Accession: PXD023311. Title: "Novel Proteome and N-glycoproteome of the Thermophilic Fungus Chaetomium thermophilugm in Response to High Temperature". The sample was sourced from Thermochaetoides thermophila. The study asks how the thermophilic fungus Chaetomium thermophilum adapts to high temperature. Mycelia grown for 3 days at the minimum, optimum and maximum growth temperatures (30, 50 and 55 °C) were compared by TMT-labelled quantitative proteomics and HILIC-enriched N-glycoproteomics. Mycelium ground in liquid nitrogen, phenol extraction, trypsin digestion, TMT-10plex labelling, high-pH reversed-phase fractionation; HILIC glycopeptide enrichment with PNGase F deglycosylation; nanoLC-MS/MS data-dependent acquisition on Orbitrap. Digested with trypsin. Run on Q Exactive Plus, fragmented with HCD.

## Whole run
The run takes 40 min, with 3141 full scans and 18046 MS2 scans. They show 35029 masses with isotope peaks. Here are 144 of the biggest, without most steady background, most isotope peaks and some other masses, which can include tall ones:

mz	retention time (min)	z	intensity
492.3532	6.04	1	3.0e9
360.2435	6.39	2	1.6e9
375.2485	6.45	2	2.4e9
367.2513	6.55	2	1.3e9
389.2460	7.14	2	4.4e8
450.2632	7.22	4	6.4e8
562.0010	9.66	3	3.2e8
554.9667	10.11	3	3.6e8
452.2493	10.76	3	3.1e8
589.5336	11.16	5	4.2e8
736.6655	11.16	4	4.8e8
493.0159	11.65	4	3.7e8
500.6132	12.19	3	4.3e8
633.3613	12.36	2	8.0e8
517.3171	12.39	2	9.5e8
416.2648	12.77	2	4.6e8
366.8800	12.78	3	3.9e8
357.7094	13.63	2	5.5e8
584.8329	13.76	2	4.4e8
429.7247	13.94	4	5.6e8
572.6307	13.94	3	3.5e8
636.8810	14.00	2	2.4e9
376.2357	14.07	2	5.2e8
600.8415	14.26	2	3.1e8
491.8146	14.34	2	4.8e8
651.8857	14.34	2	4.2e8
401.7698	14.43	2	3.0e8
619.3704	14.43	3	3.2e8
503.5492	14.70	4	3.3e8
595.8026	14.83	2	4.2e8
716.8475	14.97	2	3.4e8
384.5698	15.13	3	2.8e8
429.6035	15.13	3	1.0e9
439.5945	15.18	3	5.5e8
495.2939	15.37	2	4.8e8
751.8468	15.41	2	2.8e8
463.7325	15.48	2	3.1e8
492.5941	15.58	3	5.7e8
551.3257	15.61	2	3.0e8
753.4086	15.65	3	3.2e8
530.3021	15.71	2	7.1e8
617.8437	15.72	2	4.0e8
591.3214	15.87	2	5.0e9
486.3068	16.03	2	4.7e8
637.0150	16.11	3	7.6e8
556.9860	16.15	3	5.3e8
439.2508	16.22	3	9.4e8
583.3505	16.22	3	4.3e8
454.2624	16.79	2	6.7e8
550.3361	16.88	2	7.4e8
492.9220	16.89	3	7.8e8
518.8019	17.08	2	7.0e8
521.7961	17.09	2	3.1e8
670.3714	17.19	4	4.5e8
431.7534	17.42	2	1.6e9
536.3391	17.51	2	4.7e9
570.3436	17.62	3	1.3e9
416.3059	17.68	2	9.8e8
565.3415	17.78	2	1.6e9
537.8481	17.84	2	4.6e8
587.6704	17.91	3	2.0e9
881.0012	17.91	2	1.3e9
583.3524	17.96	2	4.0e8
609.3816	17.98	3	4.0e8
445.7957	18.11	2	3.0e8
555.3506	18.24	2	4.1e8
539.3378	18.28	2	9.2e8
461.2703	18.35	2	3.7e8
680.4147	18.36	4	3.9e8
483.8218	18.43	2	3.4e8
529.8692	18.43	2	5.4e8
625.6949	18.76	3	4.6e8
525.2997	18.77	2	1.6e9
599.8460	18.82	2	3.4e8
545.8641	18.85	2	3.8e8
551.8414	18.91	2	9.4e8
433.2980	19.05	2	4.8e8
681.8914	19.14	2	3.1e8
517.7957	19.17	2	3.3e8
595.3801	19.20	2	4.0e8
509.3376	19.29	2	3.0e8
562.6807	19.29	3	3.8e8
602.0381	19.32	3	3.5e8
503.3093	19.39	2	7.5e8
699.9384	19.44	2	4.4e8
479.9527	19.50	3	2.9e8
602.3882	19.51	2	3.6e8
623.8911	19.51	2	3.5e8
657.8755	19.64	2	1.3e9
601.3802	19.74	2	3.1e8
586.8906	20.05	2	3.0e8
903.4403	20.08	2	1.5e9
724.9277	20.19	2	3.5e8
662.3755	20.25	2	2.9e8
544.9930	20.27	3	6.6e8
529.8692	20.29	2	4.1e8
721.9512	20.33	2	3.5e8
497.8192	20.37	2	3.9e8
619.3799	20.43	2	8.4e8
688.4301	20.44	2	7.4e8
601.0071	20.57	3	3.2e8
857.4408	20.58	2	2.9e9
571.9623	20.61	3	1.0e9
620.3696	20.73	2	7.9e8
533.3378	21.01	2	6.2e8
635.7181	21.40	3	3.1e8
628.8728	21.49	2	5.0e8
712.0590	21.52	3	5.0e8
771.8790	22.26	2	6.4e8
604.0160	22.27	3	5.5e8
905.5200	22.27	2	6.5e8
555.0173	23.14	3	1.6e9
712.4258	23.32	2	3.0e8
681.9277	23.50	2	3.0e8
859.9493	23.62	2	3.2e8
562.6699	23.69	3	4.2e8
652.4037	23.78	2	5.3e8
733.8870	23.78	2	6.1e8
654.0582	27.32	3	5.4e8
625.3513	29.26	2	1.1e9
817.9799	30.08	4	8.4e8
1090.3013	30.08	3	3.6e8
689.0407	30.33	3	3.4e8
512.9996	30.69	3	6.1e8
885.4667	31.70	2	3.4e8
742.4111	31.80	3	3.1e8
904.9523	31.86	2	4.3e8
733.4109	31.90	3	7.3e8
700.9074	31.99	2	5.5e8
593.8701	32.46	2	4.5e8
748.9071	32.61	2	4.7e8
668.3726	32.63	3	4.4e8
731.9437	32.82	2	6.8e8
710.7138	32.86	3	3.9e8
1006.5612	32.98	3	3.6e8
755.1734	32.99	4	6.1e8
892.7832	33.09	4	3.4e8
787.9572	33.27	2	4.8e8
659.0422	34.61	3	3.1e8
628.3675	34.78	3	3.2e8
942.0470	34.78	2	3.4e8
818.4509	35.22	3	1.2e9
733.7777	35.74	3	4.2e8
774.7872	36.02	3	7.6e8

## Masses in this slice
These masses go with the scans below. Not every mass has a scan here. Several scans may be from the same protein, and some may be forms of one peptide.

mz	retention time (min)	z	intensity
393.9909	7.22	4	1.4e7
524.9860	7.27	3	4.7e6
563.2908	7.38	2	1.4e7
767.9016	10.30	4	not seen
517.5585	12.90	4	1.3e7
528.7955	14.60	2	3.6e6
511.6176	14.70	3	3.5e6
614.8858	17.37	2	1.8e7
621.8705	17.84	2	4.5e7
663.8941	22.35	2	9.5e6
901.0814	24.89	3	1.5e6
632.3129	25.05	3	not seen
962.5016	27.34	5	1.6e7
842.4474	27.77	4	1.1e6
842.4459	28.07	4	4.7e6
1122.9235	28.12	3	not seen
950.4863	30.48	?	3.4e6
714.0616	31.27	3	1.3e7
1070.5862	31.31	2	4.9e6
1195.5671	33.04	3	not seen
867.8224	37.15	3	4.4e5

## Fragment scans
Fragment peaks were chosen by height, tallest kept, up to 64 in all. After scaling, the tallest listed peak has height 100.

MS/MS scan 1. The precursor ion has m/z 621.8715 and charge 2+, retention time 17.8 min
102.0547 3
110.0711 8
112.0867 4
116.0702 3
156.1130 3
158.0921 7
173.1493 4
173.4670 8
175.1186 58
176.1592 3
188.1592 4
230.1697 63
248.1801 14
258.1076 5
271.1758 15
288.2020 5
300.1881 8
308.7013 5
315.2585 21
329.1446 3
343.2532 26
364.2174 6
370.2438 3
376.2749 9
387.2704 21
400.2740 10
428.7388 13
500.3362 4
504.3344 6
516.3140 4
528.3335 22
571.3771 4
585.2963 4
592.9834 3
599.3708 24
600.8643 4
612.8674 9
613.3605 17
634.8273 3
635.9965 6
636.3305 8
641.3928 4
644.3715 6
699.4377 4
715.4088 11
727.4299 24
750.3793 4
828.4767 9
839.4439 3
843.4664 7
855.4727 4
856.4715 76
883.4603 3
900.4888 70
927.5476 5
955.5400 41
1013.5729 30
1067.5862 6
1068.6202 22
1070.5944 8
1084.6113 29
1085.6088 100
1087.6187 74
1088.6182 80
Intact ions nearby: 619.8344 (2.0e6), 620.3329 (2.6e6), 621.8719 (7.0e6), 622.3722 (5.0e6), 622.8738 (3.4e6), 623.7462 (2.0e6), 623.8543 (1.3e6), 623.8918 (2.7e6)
Identified fragments: y1 = 175.1186; y2 = 288.2020; y3 = 387.2704; y4 = 516.3140; y5 = 644.3715; y6 = 715.4088; y7 = 843.4664; y8 = 900.4888; b1 = 343.2532; b2 = 400.2740; b3 = 528.3335; b4 = 599.3708; b5 = 727.4299; b6 = 856.4715; b7 = 955.5400; b8 = 1068.6202; y1-NH3 = 158.0921; y2-NH3 = 271.1758; y3-NH3 = 370.2438; y8-NH3 = 883.4603; b6-NH3 = 839.4439; a1 = 315.2585; a3 = 500.3362; a4 = 571.3771; a5 = 699.4377; a6 = 828.4767; a7 = 927.5476; parent-H2O++ = 612.8674; parent-NH3++ = 613.3605; internal QE = 258.1076; internal AQE = 329.1446; imm. E = 102.0547; imm. R-NH3 = 112.0867; tag ion = 230.1697
Top candidate: [TMT6plex]-LGQAQEVLR
Match probability: 0.99
Other candidates: none

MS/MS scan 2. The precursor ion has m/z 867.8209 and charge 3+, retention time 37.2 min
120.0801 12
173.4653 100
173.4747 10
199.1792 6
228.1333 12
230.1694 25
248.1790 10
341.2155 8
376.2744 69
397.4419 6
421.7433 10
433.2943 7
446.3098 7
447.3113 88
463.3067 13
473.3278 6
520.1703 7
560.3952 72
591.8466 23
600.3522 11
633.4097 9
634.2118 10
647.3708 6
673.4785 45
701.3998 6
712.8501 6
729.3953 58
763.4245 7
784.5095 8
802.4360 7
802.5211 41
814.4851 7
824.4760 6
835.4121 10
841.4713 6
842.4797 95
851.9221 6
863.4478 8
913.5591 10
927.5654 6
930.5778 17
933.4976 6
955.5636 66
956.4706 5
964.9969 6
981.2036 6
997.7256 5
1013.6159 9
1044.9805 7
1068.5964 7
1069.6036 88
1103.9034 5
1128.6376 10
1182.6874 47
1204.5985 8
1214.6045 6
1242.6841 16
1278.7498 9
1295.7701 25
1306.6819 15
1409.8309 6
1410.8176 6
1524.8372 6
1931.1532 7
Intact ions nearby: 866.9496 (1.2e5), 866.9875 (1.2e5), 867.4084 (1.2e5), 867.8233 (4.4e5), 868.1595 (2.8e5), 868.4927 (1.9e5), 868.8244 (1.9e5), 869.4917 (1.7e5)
Identified fragments: y1 = 376.2744; y2 = 447.3113; y3 = 560.3952; y4 = 673.4785; y5 = 802.5211; y6 = 930.5778; y9 = 1306.6819; b3 = 600.3522; b4 = 729.3953; b5 = 842.4797; b6 = 955.5636; b7 = 1069.6036; b8 = 1182.6874; b9 = 1295.7701; b11 = 1524.8372; y5-H2O = 784.5095; y6-NH3 = 913.5591; y7-CH4SO = 1013.6159; y8-CH4SO = 1128.6376; y9-CH4SO = 1242.6841; b5-H2O = 824.4760; b9-NH3 = 1278.7498; a4 = 701.3998; a5 = 814.4851; a6 = 927.5654; internal LN = 228.1333; internal LLN = 341.2155; internal DM[Oxidation]QE = 520.1703; tag ion = 230.1694
Top candidate: [TMT6plex]-QLEELLNLLNDM[Oxidation]QELLAK[TMT6plex]
Match probability: 0.99
Other candidates: none

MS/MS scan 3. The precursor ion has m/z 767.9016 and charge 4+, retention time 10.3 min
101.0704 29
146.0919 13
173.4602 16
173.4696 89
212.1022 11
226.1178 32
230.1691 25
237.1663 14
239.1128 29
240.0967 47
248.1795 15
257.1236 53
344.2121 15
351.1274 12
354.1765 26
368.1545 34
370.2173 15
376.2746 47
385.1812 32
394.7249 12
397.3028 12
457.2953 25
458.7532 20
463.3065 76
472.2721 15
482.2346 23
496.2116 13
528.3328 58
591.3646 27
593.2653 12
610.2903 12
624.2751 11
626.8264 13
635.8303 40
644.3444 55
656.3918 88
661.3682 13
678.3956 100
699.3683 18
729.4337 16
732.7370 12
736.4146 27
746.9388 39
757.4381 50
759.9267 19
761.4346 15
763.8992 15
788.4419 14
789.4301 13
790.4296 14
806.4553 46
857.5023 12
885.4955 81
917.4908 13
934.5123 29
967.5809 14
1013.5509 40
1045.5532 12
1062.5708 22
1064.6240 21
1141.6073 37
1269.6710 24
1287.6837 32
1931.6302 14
Identified fragments: y1 = 376.2746; y2 = 463.3065; y3 = 591.3646; y4 = 678.3956; y5 = 806.4553; y6 = 934.5123; y7 = 1062.5708; y9 = 1287.6837; y9++ = 644.3444; b1 = 344.2121; b2 = 457.2953; b3 = 528.3328; b4 = 656.3918; b5 = 757.4381; b6 = 885.4955; b7 = 1013.5509; b8 = 1141.6073; b9 = 1269.6710; y4-NH3 = 661.3682; y5-H2O = 788.4419; y5-NH3 = 789.4301; y5-H2O++ = 394.7249; y6-NH3 = 917.4908; y6-H2O++ = 458.7532; y7-NH3 = 1045.5532; y9-NH3++ = 635.8303; y10-H2O++ = 699.3683; a6 = 857.5023; internal QP = 226.1178; internal QQ = 257.1236; internal QQP = 354.1765; internal QQQ = 385.1812; internal QQQP = 482.2346; internal PQQQQ = 610.2903; imm. Q = 101.0704; tag ion = 230.1691
Top candidate: [TMT6plex]-NLAQTQQQQQQQQPQQQQSQSK[TMT6plex]
Match probability: 0.99
Other candidates: none

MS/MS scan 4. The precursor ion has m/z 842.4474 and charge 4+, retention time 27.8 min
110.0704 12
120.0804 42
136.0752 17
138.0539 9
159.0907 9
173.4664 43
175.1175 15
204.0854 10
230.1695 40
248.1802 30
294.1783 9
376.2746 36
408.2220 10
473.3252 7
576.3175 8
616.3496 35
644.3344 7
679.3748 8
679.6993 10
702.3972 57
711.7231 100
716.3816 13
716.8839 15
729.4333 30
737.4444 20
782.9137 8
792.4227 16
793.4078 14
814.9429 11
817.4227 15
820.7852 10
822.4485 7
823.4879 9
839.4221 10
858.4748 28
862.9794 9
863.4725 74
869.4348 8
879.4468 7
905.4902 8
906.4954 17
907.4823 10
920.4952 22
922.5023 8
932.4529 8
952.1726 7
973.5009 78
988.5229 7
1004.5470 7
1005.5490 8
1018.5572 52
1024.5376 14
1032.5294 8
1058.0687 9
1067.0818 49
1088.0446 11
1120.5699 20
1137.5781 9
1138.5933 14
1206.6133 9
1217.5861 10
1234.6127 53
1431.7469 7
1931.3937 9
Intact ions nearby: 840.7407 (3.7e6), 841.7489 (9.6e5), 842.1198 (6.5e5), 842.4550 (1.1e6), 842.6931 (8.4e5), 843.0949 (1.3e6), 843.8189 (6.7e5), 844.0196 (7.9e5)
Identified fragments: y1 = 376.2746; y4 = 702.3972; y5 = 817.4227; y6 = 932.4529; y10++ = 814.9429; y11++ = 863.4725; y12++ = 920.4952; y14++ = 1018.5572; y14+++ = 679.3748; y15++ = 1067.0818; y15+++ = 711.7231; y21++++ = 716.8839; b4 = 616.3496; b5 = 729.4333; b6 = 858.4748; b7 = 973.5009; b8 = 1120.5699; b9 = 1234.6127; y15-H2O++ = 1058.0687; b9-NH3 = 1217.5861; a9 = 1206.6133; internal PPV = 294.1783; internal NPPV = 408.2220; imm. F = 120.0804; tag ion = 230.1695
Top candidate: [TMT6plex]-EGSLLEDFNPPVNPPK[TMT6plex]EIDDPNDK[TMT6plex]
Match probability: 0.99
Other candidates: none

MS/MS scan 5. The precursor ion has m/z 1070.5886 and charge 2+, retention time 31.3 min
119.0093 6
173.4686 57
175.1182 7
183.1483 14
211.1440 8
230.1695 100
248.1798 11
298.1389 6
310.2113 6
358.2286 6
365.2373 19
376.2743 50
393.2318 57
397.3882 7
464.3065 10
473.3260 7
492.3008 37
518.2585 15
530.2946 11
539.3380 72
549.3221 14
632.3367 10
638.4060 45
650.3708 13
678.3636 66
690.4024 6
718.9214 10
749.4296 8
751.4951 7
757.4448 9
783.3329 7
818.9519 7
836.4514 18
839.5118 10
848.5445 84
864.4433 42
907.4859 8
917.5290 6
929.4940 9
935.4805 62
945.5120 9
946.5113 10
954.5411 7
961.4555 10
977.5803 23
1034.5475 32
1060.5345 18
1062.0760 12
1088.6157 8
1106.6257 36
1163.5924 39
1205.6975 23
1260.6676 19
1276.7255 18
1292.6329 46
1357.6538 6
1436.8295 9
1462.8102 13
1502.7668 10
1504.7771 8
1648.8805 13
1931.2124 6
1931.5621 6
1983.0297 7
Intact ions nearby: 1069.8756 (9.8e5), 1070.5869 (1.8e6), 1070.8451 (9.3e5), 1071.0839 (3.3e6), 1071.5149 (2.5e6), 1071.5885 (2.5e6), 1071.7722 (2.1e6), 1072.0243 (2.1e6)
Identified fragments: y1 = 376.2743; y2 = 539.3380; y3 = 638.4060; y4 = 751.4951; y5 = 848.5445; y6 = 977.5803; y7 = 1106.6257; y8 = 1205.6975; y9 = 1276.7255; y10 = 1462.8102; y12 = 1648.8805; b1 = 393.2318; b2 = 492.3008; b3 = 549.3221; b4 = 678.3636; b5 = 864.4433; b6 = 935.4805; b7 = 1034.5475; b8 = 1163.5924; b9 = 1292.6329; b11 = 1502.7668; y7-H2O = 1088.6157; a1 = 365.2373; a2 = 464.3065; a4 = 650.3708; a5 = 836.4514; a6 = 907.4859; parent-NH3++ = 1062.0760; internal PI-CO = 183.1483; internal PI = 211.1440; internal PIV = 310.2113; tag ion = 230.1695
Top candidate: [TMT6plex]-YVGEWAVEEPIVYK[TMT6plex]
Match probability: 0.99
Other candidates: none

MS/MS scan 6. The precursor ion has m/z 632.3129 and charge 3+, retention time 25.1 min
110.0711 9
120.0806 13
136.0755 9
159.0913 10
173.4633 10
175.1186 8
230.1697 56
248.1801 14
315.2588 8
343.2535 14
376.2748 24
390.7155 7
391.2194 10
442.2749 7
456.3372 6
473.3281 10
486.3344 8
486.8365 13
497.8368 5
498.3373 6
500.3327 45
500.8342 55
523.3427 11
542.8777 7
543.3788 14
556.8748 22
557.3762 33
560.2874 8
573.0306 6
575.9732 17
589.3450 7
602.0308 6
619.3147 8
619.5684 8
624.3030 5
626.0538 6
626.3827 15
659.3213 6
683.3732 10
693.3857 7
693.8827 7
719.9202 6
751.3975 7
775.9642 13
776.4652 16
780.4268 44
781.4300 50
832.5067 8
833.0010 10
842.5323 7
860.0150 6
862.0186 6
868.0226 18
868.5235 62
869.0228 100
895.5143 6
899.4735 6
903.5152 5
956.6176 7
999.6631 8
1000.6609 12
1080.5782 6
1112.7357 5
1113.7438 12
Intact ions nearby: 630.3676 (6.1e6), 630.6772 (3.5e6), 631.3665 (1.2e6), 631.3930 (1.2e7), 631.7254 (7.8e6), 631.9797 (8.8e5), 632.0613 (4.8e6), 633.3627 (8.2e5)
Identified fragments: no ion series assigned
Top candidate: no reliable match

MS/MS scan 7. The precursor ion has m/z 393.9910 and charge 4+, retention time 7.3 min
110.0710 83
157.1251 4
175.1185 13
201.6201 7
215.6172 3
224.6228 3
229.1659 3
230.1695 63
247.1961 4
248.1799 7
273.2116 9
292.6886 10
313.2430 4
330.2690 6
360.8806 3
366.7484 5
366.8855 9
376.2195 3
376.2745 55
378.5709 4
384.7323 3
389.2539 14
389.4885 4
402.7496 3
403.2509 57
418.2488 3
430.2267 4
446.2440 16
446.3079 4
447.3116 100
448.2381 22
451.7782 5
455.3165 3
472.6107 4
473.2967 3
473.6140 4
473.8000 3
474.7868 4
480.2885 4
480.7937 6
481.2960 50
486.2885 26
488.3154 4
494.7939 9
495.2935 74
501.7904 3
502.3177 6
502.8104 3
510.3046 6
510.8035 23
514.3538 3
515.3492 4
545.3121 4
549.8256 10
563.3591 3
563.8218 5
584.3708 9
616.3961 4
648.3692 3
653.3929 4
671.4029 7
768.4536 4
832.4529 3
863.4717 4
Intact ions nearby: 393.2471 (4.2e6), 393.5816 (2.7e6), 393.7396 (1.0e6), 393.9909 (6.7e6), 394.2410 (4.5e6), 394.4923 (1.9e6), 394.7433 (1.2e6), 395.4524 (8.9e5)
Identified fragments: y1 = 376.2745; y2 = 447.3116; y3 = 584.3708; y3++ = 292.6886; y4 = 671.4029; y5 = 768.4536; y5++ = 384.7323; y6++ = 563.3591; b1 = 448.2381; b2++ = 403.2509; b3++ = 451.7782; b4++ = 495.2935; b5++ = 563.8218; b5+++ = 376.2195; y4-H2O = 653.3929; b4-H2O++ = 486.2885; parent-H2O++++ = 389.4885; internal K[TMT6plex]P = 455.3165; imm. H = 110.0710; tag ion = 230.1695
Top candidate: [TMT6plex]-W[Dioxidation]K[TMT6plex]PSHAK[TMT6plex]
Match probability: 0.90
Other candidates: none

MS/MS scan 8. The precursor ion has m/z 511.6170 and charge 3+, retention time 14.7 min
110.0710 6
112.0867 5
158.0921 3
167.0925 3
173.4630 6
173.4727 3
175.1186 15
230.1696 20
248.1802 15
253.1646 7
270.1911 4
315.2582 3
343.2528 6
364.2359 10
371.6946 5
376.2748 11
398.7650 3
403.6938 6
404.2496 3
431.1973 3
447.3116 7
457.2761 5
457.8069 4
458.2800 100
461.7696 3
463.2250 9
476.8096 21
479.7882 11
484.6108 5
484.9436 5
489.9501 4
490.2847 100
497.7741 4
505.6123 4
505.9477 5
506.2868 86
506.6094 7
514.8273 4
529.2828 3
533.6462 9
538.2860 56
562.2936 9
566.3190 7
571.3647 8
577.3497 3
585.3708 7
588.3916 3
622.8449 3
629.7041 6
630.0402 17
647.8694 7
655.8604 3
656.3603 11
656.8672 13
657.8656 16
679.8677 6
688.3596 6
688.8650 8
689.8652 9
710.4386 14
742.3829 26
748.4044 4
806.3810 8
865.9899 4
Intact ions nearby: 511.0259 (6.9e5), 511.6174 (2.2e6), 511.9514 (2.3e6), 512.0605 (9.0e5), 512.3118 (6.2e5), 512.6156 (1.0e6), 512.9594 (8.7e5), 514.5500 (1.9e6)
Identified fragments: y1 = 175.1186; y4 = 463.2250; y5 = 562.2936; y7 = 806.3810; y7++ = 403.6938; y9++ = 538.2860; b1 = 343.2528; b2 = 458.2800; b3 = 571.3647; b4++ = 364.2359; b9++ = 622.8449; b10++ = 679.8677; y1-NH3 = 158.0921; y7-CH4SO = 742.3829; y7-CH4SO++ = 371.6946; y9-CH4SO++ = 506.2868; y9-H2O++ = 529.2828; b4-NH3 = 710.4386; b5-NH3++ = 404.2496; a1 = 315.2582; parent-CH4SO+++ = 490.2847; parent-H2O+++ = 505.6123; internal PM[Oxidation]VS = 431.1973; imm. R-NH3 = 112.0867; tag ion = 230.1696; parent-H2O+++ M+1 = 505.9477
Top candidate: [TMT6plex]-IDLRPM[Oxidation]VSSNR
Match probability: 0.99
Other candidates: none

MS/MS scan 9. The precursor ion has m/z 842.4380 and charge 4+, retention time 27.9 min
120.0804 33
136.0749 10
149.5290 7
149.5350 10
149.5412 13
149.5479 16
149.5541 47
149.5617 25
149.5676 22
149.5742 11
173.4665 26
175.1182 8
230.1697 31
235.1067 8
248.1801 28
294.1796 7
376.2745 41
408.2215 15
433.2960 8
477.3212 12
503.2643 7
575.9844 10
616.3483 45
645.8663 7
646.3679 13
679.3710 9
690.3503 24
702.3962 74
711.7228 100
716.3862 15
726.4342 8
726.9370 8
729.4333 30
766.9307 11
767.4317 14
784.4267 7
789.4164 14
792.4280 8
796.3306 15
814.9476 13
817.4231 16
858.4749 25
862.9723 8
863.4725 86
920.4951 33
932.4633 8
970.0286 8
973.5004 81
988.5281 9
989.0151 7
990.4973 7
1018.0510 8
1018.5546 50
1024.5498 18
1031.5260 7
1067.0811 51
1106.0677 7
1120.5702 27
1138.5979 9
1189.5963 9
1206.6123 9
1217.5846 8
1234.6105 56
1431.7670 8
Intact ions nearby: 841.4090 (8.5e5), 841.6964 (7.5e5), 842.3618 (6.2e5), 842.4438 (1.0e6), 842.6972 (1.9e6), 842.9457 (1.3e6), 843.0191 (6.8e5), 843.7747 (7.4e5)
Same precursor as scan 4 and at about the same time. Shared peaks include that scan's y5, y10++, y11++, y12++, y14++, y14+++, y15++ and y15+++.
Identified fragments: y1 = 376.2745; y4 = 702.3962; y5 = 817.4231; y10++ = 814.9476; y11++ = 863.4725; y11+++ = 575.9844; y12++ = 920.4951; y13++ = 970.0286; y14++ = 1018.5546; y14+++ = 679.3710; y15++ = 1067.0811; y15+++ = 711.7228; b3 = 503.2643; b4 = 616.3483; b5 = 729.4333; b6 = 858.4749; b7 = 973.5004; b8 = 1120.5702; b9 = 1234.6105; b9-NH3 = 1217.5846; a9 = 1206.6123; internal PPV = 294.1796; internal NPPV = 408.2215; imm. F = 120.0804; tag ion = 230.1697
Top candidate: [TMT6plex]-EGSLLEDFNPPVNPPK[TMT6plex]EIDDPNDK[TMT6plex]
Match probability: 0.90
Other candidates: none

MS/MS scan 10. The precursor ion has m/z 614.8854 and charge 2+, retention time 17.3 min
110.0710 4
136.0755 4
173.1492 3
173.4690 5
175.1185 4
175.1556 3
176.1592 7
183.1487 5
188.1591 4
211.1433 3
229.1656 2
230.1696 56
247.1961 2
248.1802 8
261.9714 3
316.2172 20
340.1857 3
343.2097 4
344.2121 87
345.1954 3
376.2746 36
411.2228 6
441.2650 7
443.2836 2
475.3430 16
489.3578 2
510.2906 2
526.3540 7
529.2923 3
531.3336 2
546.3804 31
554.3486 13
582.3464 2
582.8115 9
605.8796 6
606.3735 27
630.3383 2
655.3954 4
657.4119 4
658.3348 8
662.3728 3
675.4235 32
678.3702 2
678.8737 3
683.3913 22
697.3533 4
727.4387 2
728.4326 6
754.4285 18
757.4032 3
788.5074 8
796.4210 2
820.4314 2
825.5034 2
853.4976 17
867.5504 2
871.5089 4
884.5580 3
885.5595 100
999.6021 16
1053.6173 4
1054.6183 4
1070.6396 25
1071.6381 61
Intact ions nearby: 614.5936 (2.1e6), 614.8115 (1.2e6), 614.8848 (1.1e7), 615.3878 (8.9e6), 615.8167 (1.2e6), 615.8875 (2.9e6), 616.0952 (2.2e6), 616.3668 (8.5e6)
Identified fragments: y1 = 376.2746; y2 = 475.3430; y3 = 546.3804; y4 = 675.4235; y5 = 788.5074; y6 = 885.5595; y6++ = 443.2836; b1 = 344.2121; b2 = 441.2650; b3 = 554.3486; b4 = 683.3913; b5 = 754.4285; b6 = 853.4976; y4-H2O = 657.4119; y6-H2O = 867.5504; a1 = 316.2172; a3 = 526.3540; a4 = 655.3954; a6 = 825.5034; parent-H2O++ = 605.8796; parent-NH3++ = 606.3735; internal PI-CO = 183.1487; internal PI = 211.1433; internal PIE = 340.1857; internal PIEA = 411.2228; internal PIEAV = 510.2906; tag ion = 230.1696
Top candidate: [TMT6plex]-NPIEAVK[TMT6plex]
Match probability: 0.99
Other candidates: none

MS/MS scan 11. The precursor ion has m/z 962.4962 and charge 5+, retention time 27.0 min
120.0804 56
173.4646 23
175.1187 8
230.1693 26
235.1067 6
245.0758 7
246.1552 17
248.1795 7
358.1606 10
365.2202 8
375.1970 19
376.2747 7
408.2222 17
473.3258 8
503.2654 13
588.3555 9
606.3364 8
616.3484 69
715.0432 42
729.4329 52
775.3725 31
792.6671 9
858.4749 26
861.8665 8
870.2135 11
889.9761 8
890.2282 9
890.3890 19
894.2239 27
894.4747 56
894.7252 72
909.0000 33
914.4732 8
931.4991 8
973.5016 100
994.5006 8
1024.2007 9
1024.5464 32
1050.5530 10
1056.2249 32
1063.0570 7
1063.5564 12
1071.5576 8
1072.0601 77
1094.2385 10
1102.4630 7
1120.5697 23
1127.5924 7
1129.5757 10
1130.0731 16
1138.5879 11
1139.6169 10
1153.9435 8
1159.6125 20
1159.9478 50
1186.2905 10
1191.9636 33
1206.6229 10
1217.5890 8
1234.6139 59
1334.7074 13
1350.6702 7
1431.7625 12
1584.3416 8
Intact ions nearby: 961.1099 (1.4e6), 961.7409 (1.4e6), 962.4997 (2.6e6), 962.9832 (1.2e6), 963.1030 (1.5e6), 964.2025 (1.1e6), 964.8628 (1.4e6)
Compared with scan 4, the neutral mass is about 1441.68 Da heavier. The peaks in common include scan 4's b4, b5, b6, b7, b8 and b9. Moved by the same mass, divided by the ion's charge: scan 4's y14+++ to 1159.9478 (y24+++ here).
Identified fragments: y1 = 175.1187; y2 = 246.1552; y3 = 375.1970; y6 = 775.3725; y11++ = 909.0000; y11+++ = 606.3364; y14++ = 1072.0601; y14+++ = 715.0432; y15++ = 1129.5757; y21+++ = 1056.2249; y23+++ = 1127.5924; y24+++ = 1159.9478; b3 = 503.2654; b4 = 616.3484; b5 = 729.4329; b6 = 858.4749; b7 = 973.5016; b8 = 1120.5697; b9 = 1234.6139; y14-H2O++ = 1063.0570; y14-NH3++ = 1063.5564; b9-NH3 = 1217.5890; a4 = 588.3555; a9 = 1206.6229; internal ED = 245.0758; internal LED = 358.1606; internal NPPV = 408.2222; imm. F = 120.0804; tag ion = 230.1693; y15++ M+1 = 1130.0731
Top candidate: [TMT6plex]-EGSLLEDFNPPVN[Deamidated]PPK[TMT6plex]EIDDPNDK[TMT6plex]K[TMT6plex]PDDWVDEAR
Match probability: 0.60
Other candidates: [TMT6plex]-EGSLLEDFNPPVNPPK[TMT6plex]EIDDPNDK[TMT6plex]K[TMT6plex]PDDWVDEAR as its M+1 isotope (confidence 0.15)

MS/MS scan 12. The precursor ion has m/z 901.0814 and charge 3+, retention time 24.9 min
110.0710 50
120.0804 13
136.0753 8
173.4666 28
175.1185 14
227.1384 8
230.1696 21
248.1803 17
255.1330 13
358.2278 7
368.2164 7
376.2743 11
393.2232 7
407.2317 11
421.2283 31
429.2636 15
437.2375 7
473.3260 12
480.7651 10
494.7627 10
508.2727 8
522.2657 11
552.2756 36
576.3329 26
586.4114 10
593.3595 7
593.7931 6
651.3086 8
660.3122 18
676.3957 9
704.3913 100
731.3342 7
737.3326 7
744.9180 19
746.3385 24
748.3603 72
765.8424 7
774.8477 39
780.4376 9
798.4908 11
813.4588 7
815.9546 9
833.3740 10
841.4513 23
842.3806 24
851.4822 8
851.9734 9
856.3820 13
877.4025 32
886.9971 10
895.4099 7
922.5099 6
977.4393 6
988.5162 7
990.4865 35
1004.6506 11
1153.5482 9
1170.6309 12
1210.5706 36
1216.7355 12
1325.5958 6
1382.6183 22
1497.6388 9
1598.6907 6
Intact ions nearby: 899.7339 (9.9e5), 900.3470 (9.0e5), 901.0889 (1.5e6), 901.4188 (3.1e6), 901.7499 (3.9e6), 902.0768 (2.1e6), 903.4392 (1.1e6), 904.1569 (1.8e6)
Identified fragments: y1 = 175.1185; y3 = 393.2232; y4 = 522.2657; y5 = 651.3086; y6 = 748.3603; y7 = 877.4025; y8 = 990.4865; y9 = 1153.5482; y10 = 1210.5706; y11 = 1325.5958; y12 = 1382.6183; y13 = 1497.6388; y14 = 1598.6907; b1 = 358.2278; b2 = 429.2636; b3 = 576.3329; b4 = 704.3913; b5 = 841.4513; b5++ = 421.2283; b6 = 988.5162; b6++ = 494.7627; b7++ = 552.2756; b9++ = 660.3122; b11++ = 746.3385; b12++ = 774.8477; b13++ = 856.3820; b15++ = 977.4393; y6-NH3 = 731.3342; b8-H2O++ = 593.7931; b11-H2O++ = 737.3326; b12-H2O++ = 765.8424; a4 = 676.3957; a5 = 813.4588; parent-NH3+++ = 895.4099; imm. H = 110.0710; imm. F = 120.0804; imm. Y = 136.0753; tag ion = 230.1696
Top candidate: [TMT6plex]-QAFQHFDTDGDGYIEPEEFAR
Match probability: 0.99
Other candidates: none

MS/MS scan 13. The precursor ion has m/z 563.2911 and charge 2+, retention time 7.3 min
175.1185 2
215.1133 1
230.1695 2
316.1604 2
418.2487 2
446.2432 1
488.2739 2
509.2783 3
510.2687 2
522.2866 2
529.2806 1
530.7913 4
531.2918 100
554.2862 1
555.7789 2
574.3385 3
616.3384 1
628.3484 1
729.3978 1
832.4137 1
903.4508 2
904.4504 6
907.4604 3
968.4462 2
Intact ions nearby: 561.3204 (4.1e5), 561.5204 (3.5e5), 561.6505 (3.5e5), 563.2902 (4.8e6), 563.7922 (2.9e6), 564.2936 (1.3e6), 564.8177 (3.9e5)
Identified fragments: y1 = 175.1185; b2 = 446.2432; y2-NH3 = 215.1133; y3-NH3 = 316.1604; y6-CH4SO = 616.3384; b3-CH4SO = 529.2806; b4-CH4SO = 628.3484; b5-CH4SO = 729.3978; a2 = 418.2487; parent-CH4SO++ = 531.2918; parent-H2O++ = 554.2862; tag ion = 230.1695
Top candidate: [TMT6plex]-SEM[Oxidation]VTTGR
Match probability: 0.90
Other candidates: none

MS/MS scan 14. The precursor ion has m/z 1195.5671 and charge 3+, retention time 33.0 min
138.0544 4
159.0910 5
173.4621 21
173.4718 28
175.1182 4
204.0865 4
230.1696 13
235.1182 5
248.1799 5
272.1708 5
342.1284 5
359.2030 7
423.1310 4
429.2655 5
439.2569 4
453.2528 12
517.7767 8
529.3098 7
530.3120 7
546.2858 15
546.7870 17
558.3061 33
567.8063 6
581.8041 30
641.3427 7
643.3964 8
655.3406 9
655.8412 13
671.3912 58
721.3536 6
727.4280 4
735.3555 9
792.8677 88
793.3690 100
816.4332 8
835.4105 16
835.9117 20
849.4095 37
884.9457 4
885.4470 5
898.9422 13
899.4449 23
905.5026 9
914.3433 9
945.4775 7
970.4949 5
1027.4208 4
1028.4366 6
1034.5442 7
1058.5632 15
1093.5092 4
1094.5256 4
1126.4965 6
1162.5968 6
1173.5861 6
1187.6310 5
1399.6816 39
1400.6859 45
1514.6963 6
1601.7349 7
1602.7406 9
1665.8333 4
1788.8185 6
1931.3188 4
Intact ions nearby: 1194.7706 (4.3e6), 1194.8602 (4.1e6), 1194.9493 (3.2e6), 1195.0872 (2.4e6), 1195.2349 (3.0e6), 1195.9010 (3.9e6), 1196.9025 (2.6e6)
Identified fragments: y1 = 175.1182; y2 = 272.1708; y3 = 359.2030; y5 = 529.3098; y7 = 816.4332; y8 = 945.4775; y9 = 1058.5632; y10 = 1173.5861; y12 = 1399.6816; y13 = 1514.6963; y14 = 1601.7349; b2 = 429.2655; b3 = 558.3061; b4 = 671.3912; b6 = 905.5026; b6++ = 453.2528; b7 = 1034.5442; b7++ = 517.7767; b8++ = 546.2858; b9 = 1162.5968; b9++ = 581.8041; b10++ = 655.3406; b11++ = 735.3555; b12++ = 792.8677; b13++ = 849.4095; b14++ = 898.9422; a3 = 530.3120; a4 = 643.3964; internal PH = 235.1182; internal DPE = 342.1284; internal FC[Carbamidomethyl]D = 423.1310; imm. W = 159.0910; tag ion = 230.1696; b8++ M+1 = 546.7870; b10++ M+1 = 655.8412; b12++ M+1 = 793.3690; b14++ M+1 = 899.4449; y12 M+1 = 1400.6859; y14 M+1 = 1602.7406
Top candidate: [TMT6plex]-AQEIPHEGAFC[Carbamidomethyl]DLVWSDPEDIETWAVSPR as its M+1 isotope
Match probability: 0.99
Other candidates: none

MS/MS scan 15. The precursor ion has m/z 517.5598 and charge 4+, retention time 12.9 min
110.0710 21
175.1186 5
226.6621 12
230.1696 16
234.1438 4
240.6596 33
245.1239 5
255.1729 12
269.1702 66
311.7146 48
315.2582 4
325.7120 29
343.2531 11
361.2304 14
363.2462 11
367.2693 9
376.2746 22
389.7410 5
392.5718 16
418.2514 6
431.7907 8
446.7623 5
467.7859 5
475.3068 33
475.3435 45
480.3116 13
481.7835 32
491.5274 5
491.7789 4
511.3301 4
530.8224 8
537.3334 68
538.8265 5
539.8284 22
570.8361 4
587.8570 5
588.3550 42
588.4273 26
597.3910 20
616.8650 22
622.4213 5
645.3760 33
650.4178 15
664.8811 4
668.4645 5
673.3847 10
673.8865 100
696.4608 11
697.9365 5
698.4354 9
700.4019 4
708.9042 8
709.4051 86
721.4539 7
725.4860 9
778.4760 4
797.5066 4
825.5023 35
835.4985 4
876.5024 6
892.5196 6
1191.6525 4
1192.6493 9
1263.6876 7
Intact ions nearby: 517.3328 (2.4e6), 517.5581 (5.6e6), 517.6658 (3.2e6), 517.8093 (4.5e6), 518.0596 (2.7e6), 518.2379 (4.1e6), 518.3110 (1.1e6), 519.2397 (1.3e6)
Identified fragments: y1 = 376.2746; y2++ = 367.2693; y3++ = 431.7907; y4++ = 475.3068; y5++ = 539.8284; y6++ = 588.3550; y6+++ = 392.5718; y7++ = 616.8650; y8++ = 645.3760; y9++ = 673.8865; y10++ = 709.4051; b1 = 343.2531; b2 = 480.3116; b2++ = 240.6596; b3 = 537.3334; b3++ = 269.1702; b4 = 650.4178; b4++ = 325.7120; b5 = 721.4539; b5++ = 361.2304; b6 = 778.4760; b6++ = 389.7410; b7 = 835.4985; b7++ = 418.2514; b8 = 892.5196; b8++ = 446.7623; y5-H2O++ = 530.8224; y9-H2O++ = 664.8811; y10-H2O++ = 700.4019; a1 = 315.2582; a4 = 622.4213; imm. H = 110.0710; tag ion = 230.1696
Top candidate: [TMT6plex]-LHGLAGGGPESEK[TMT6plex]K[TMT6plex]
Match probability: 0.99
Other candidates: none

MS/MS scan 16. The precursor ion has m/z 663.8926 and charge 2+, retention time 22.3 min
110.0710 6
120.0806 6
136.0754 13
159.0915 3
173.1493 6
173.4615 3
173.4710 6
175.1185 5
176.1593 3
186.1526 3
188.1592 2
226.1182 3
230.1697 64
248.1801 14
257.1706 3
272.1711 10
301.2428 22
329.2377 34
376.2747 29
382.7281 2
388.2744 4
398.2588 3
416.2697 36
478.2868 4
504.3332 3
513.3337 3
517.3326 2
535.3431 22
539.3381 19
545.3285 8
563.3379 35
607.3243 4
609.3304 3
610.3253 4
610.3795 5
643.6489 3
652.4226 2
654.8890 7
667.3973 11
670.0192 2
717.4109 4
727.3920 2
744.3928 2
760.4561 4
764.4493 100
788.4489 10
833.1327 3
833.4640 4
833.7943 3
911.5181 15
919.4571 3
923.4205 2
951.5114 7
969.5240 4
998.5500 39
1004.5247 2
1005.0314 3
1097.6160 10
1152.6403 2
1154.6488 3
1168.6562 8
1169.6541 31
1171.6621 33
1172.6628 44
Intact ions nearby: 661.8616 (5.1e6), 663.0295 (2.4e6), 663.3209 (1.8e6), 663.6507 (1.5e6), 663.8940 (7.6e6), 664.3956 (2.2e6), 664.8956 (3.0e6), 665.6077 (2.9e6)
Identified fragments: y1 = 376.2747; y2 = 539.3381; y3 = 610.3795; y4 = 667.3973; y5 = 764.4493; y5++ = 382.7281; y6 = 911.5181; y7 = 998.5500; b1 = 329.2377; b2 = 416.2697; b3 = 563.3379; b5 = 717.4109; b6 = 788.4489; b7 = 951.5114; b2-H2O = 398.2588; b3-H2O = 545.3285; a1 = 301.2428; a2 = 388.2744; a3 = 535.3431; a6 = 760.4561; parent-H2O++ = 654.8890; internal PGA = 226.1182; imm. F = 120.0806; imm. Y = 136.0754; tag ion = 230.1697
Top candidate: [TMT6plex]-VSFPGAYK[TMT6plex]
Match probability: 0.99
Other candidates: none

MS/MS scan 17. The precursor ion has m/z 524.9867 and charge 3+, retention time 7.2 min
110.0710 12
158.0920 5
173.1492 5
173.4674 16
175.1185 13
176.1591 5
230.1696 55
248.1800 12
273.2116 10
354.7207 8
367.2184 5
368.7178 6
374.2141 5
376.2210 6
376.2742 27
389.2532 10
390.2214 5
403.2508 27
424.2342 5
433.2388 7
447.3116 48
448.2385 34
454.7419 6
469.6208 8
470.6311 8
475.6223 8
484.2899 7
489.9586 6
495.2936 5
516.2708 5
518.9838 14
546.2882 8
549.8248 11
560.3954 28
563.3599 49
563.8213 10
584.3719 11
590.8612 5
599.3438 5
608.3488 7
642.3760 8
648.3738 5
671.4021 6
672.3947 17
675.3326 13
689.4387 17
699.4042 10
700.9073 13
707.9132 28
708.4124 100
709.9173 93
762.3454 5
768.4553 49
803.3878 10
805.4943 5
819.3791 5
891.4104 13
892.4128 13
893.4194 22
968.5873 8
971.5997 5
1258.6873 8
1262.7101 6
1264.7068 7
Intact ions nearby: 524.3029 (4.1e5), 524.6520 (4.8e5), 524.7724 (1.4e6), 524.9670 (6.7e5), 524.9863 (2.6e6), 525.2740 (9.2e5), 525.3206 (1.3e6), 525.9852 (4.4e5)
The same neutral mass as scan 7, in a different charge state and at about the same time. The peaks in common include that scan's b4++, b5++, y1, y2, y3, y4, y5 and y6++.
Identified fragments: y1 = 376.2742; y2 = 447.3116; y3 = 584.3719; y4 = 671.4021; y5 = 768.4553; y6++ = 563.3599; b1 = 448.2385; b2 = 805.4943; b2++ = 403.2508; b4++ = 495.2936; b5++ = 563.8213; b6++ = 599.3438; y5-NH3++ = 376.2210; parent-H2O+++ = 518.9838; imm. H = 110.0710; tag ion = 230.1696
Top candidate: [TMT6plex]-W[Dioxidation]K[TMT6plex]PSHAK[TMT6plex]
Match probability: 0.90
Other candidates: none

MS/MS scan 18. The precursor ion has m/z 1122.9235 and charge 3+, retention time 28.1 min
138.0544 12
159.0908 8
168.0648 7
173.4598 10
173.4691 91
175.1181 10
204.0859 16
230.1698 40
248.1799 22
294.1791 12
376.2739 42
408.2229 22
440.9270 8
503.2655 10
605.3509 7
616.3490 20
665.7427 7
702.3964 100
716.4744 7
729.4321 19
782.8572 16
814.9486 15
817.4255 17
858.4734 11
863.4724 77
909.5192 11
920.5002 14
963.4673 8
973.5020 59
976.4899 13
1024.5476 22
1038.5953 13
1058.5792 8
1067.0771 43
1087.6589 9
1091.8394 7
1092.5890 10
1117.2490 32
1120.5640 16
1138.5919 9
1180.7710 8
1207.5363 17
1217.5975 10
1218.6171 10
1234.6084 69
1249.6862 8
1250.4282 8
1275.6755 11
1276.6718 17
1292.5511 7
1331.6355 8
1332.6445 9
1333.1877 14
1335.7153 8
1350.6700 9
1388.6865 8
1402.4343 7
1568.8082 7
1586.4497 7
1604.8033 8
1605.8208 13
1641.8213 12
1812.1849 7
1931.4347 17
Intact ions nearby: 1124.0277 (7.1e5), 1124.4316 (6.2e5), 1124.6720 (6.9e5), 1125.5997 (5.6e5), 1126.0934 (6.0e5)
The same neutral mass as scan 4, in a different charge state and at about the same time. The peaks in common include that scan's b9, y1, y4, y5, y10++, y11++, y12++ and y15++.
Identified fragments: y1 = 376.2739; y3 = 605.3509; y4 = 702.3964; y5 = 817.4255; y10++ = 814.9486; y11++ = 863.4724; y12++ = 920.5002; y15++ = 1067.0771; b3 = 503.2655; b4 = 616.3490; b5 = 729.4321; b6 = 858.4734; b7 = 973.5020; b8 = 1120.5640; b9 = 1234.6084; b13 = 1641.8213; b19++ = 1275.6755; b20++ = 1333.1877; y15-NH3++ = 1058.5792; b9-NH3 = 1217.5975; parent-NH3+++ = 1117.2490; internal PPV = 294.1791; internal NPPV = 408.2229; internal PPK[TMT6plex]EID = 909.5192; tag ion = 230.1698
Top candidate: [TMT6plex]-EGSLLEDFNPPVNPPK[TMT6plex]EIDDPNDK[TMT6plex]
Match probability: 0.99
Other candidates: none

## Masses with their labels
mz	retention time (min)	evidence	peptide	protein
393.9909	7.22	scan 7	[TMT6plex]-W[Dioxidation]K[TMT6plex]PSHAK[TMT6plex]	Calnexin-like protein (G0SBH4)
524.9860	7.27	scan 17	[TMT6plex]-W[Dioxidation]K[TMT6plex]PSHAK[TMT6plex]	Calnexin-like protein (G0SBH4)
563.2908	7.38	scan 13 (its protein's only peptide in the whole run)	[TMT6plex]-SEM[Oxidation]VTTGR	Uncharacterized protein (G0SBI2) (rests on one peptide)
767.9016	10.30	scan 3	[TMT6plex]-NLAQTQQQQQQQQPQQQQSQSK[TMT6plex]	Uncharacterized protein (G0S6P1)
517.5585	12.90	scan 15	[TMT6plex]-LHGLAGGGPESEK[TMT6plex]K[TMT6plex]	Uncharacterized protein (G0S6P1)
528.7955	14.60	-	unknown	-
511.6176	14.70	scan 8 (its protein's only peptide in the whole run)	[TMT6plex]-IDLRPM[Oxidation]VSSNR	Peptide hydrolase (G0RYX4) (rests on one peptide)
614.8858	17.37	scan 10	[TMT6plex]-NPIEAVK[TMT6plex]	Calnexin-like protein (G0SBH4)
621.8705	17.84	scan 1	[TMT6plex]-LGQAQEVLR	t-SNARE coiled-coil homology domain-containing protein (G0SAW9)
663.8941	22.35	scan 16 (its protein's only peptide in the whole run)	[TMT6plex]-VSFPGAYK[TMT6plex]	lytic cellulose monooxygenase (C4-dehydrogenating) (G0SB71) (rests on one peptide)
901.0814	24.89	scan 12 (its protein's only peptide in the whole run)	[TMT6plex]-QAFQHFDTDGDGYIEPEEFAR	Mitochondrial aspartate-glutamate transporter AGC1 (G0SDU1) (rests on one peptide)
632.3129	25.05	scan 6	unknown	-
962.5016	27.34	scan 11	[TMT6plex]-EGSLLEDFNPPVN[Deamidated]PPK[TMT6plex]EIDDPNDK[TMT6plex]K[TMT6plex]PDDWVDEAR (uncertain)	Calnexin-like protein (G0SBH4), if the peptide is right
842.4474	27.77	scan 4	[TMT6plex]-EGSLLEDFNPPVNPPK[TMT6plex]EIDDPNDK[TMT6plex]	Calnexin-like protein (G0SBH4)
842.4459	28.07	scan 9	[TMT6plex]-EGSLLEDFNPPVNPPK[TMT6plex]EIDDPNDK[TMT6plex]	Calnexin-like protein (G0SBH4)
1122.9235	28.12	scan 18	[TMT6plex]-EGSLLEDFNPPVNPPK[TMT6plex]EIDDPNDK[TMT6plex]	Calnexin-like protein (G0SBH4)
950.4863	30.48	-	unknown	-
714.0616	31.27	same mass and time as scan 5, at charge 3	[TMT6plex]-YVGEWAVEEPIVYK[TMT6plex]	Calnexin-like protein (G0SBH4)
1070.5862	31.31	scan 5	[TMT6plex]-YVGEWAVEEPIVYK[TMT6plex]	Calnexin-like protein (G0SBH4)
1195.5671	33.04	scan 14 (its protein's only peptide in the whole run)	[TMT6plex]-AQEIPHEGAFC[Carbamidomethyl]DLVWSDPEDIETWAVSPR as its M+1 isotope	Serine/threonine-protein phosphatase (G0RZ82) (rests on one peptide)
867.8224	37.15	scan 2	[TMT6plex]-QLEELLNLLNDM[Oxidation]QELLAK[TMT6plex]	t-SNARE coiled-coil homology domain-containing protein (G0SAW9)

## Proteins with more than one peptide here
- Scans 1 and 2: 2 peptides of t-SNARE coiled-coil homology domain-containing protein (CTHT_0048070, G0SAW9, Chaetomium thermophilum). These scans cover residues 218-226 and 241-258 of its 470 residues.
- Scans 3 and 15: 2 peptides of Uncharacterized protein (CTHT_0035080, G0S6P1, Chaetomium thermophilum). These scans cover residues 14-35 and 43-56 of its 135 residues.
- Scans 4, 5, 7, 9, 10, 17 and 18: 4 peptides of Calnexin-like protein (CTHT_0053590, G0SBH4, Chaetomium thermophilum). These scans cover residues 74-80, 92-105, 248-271 and 496-502 of its 575 residues. Scan 11 may belong here too.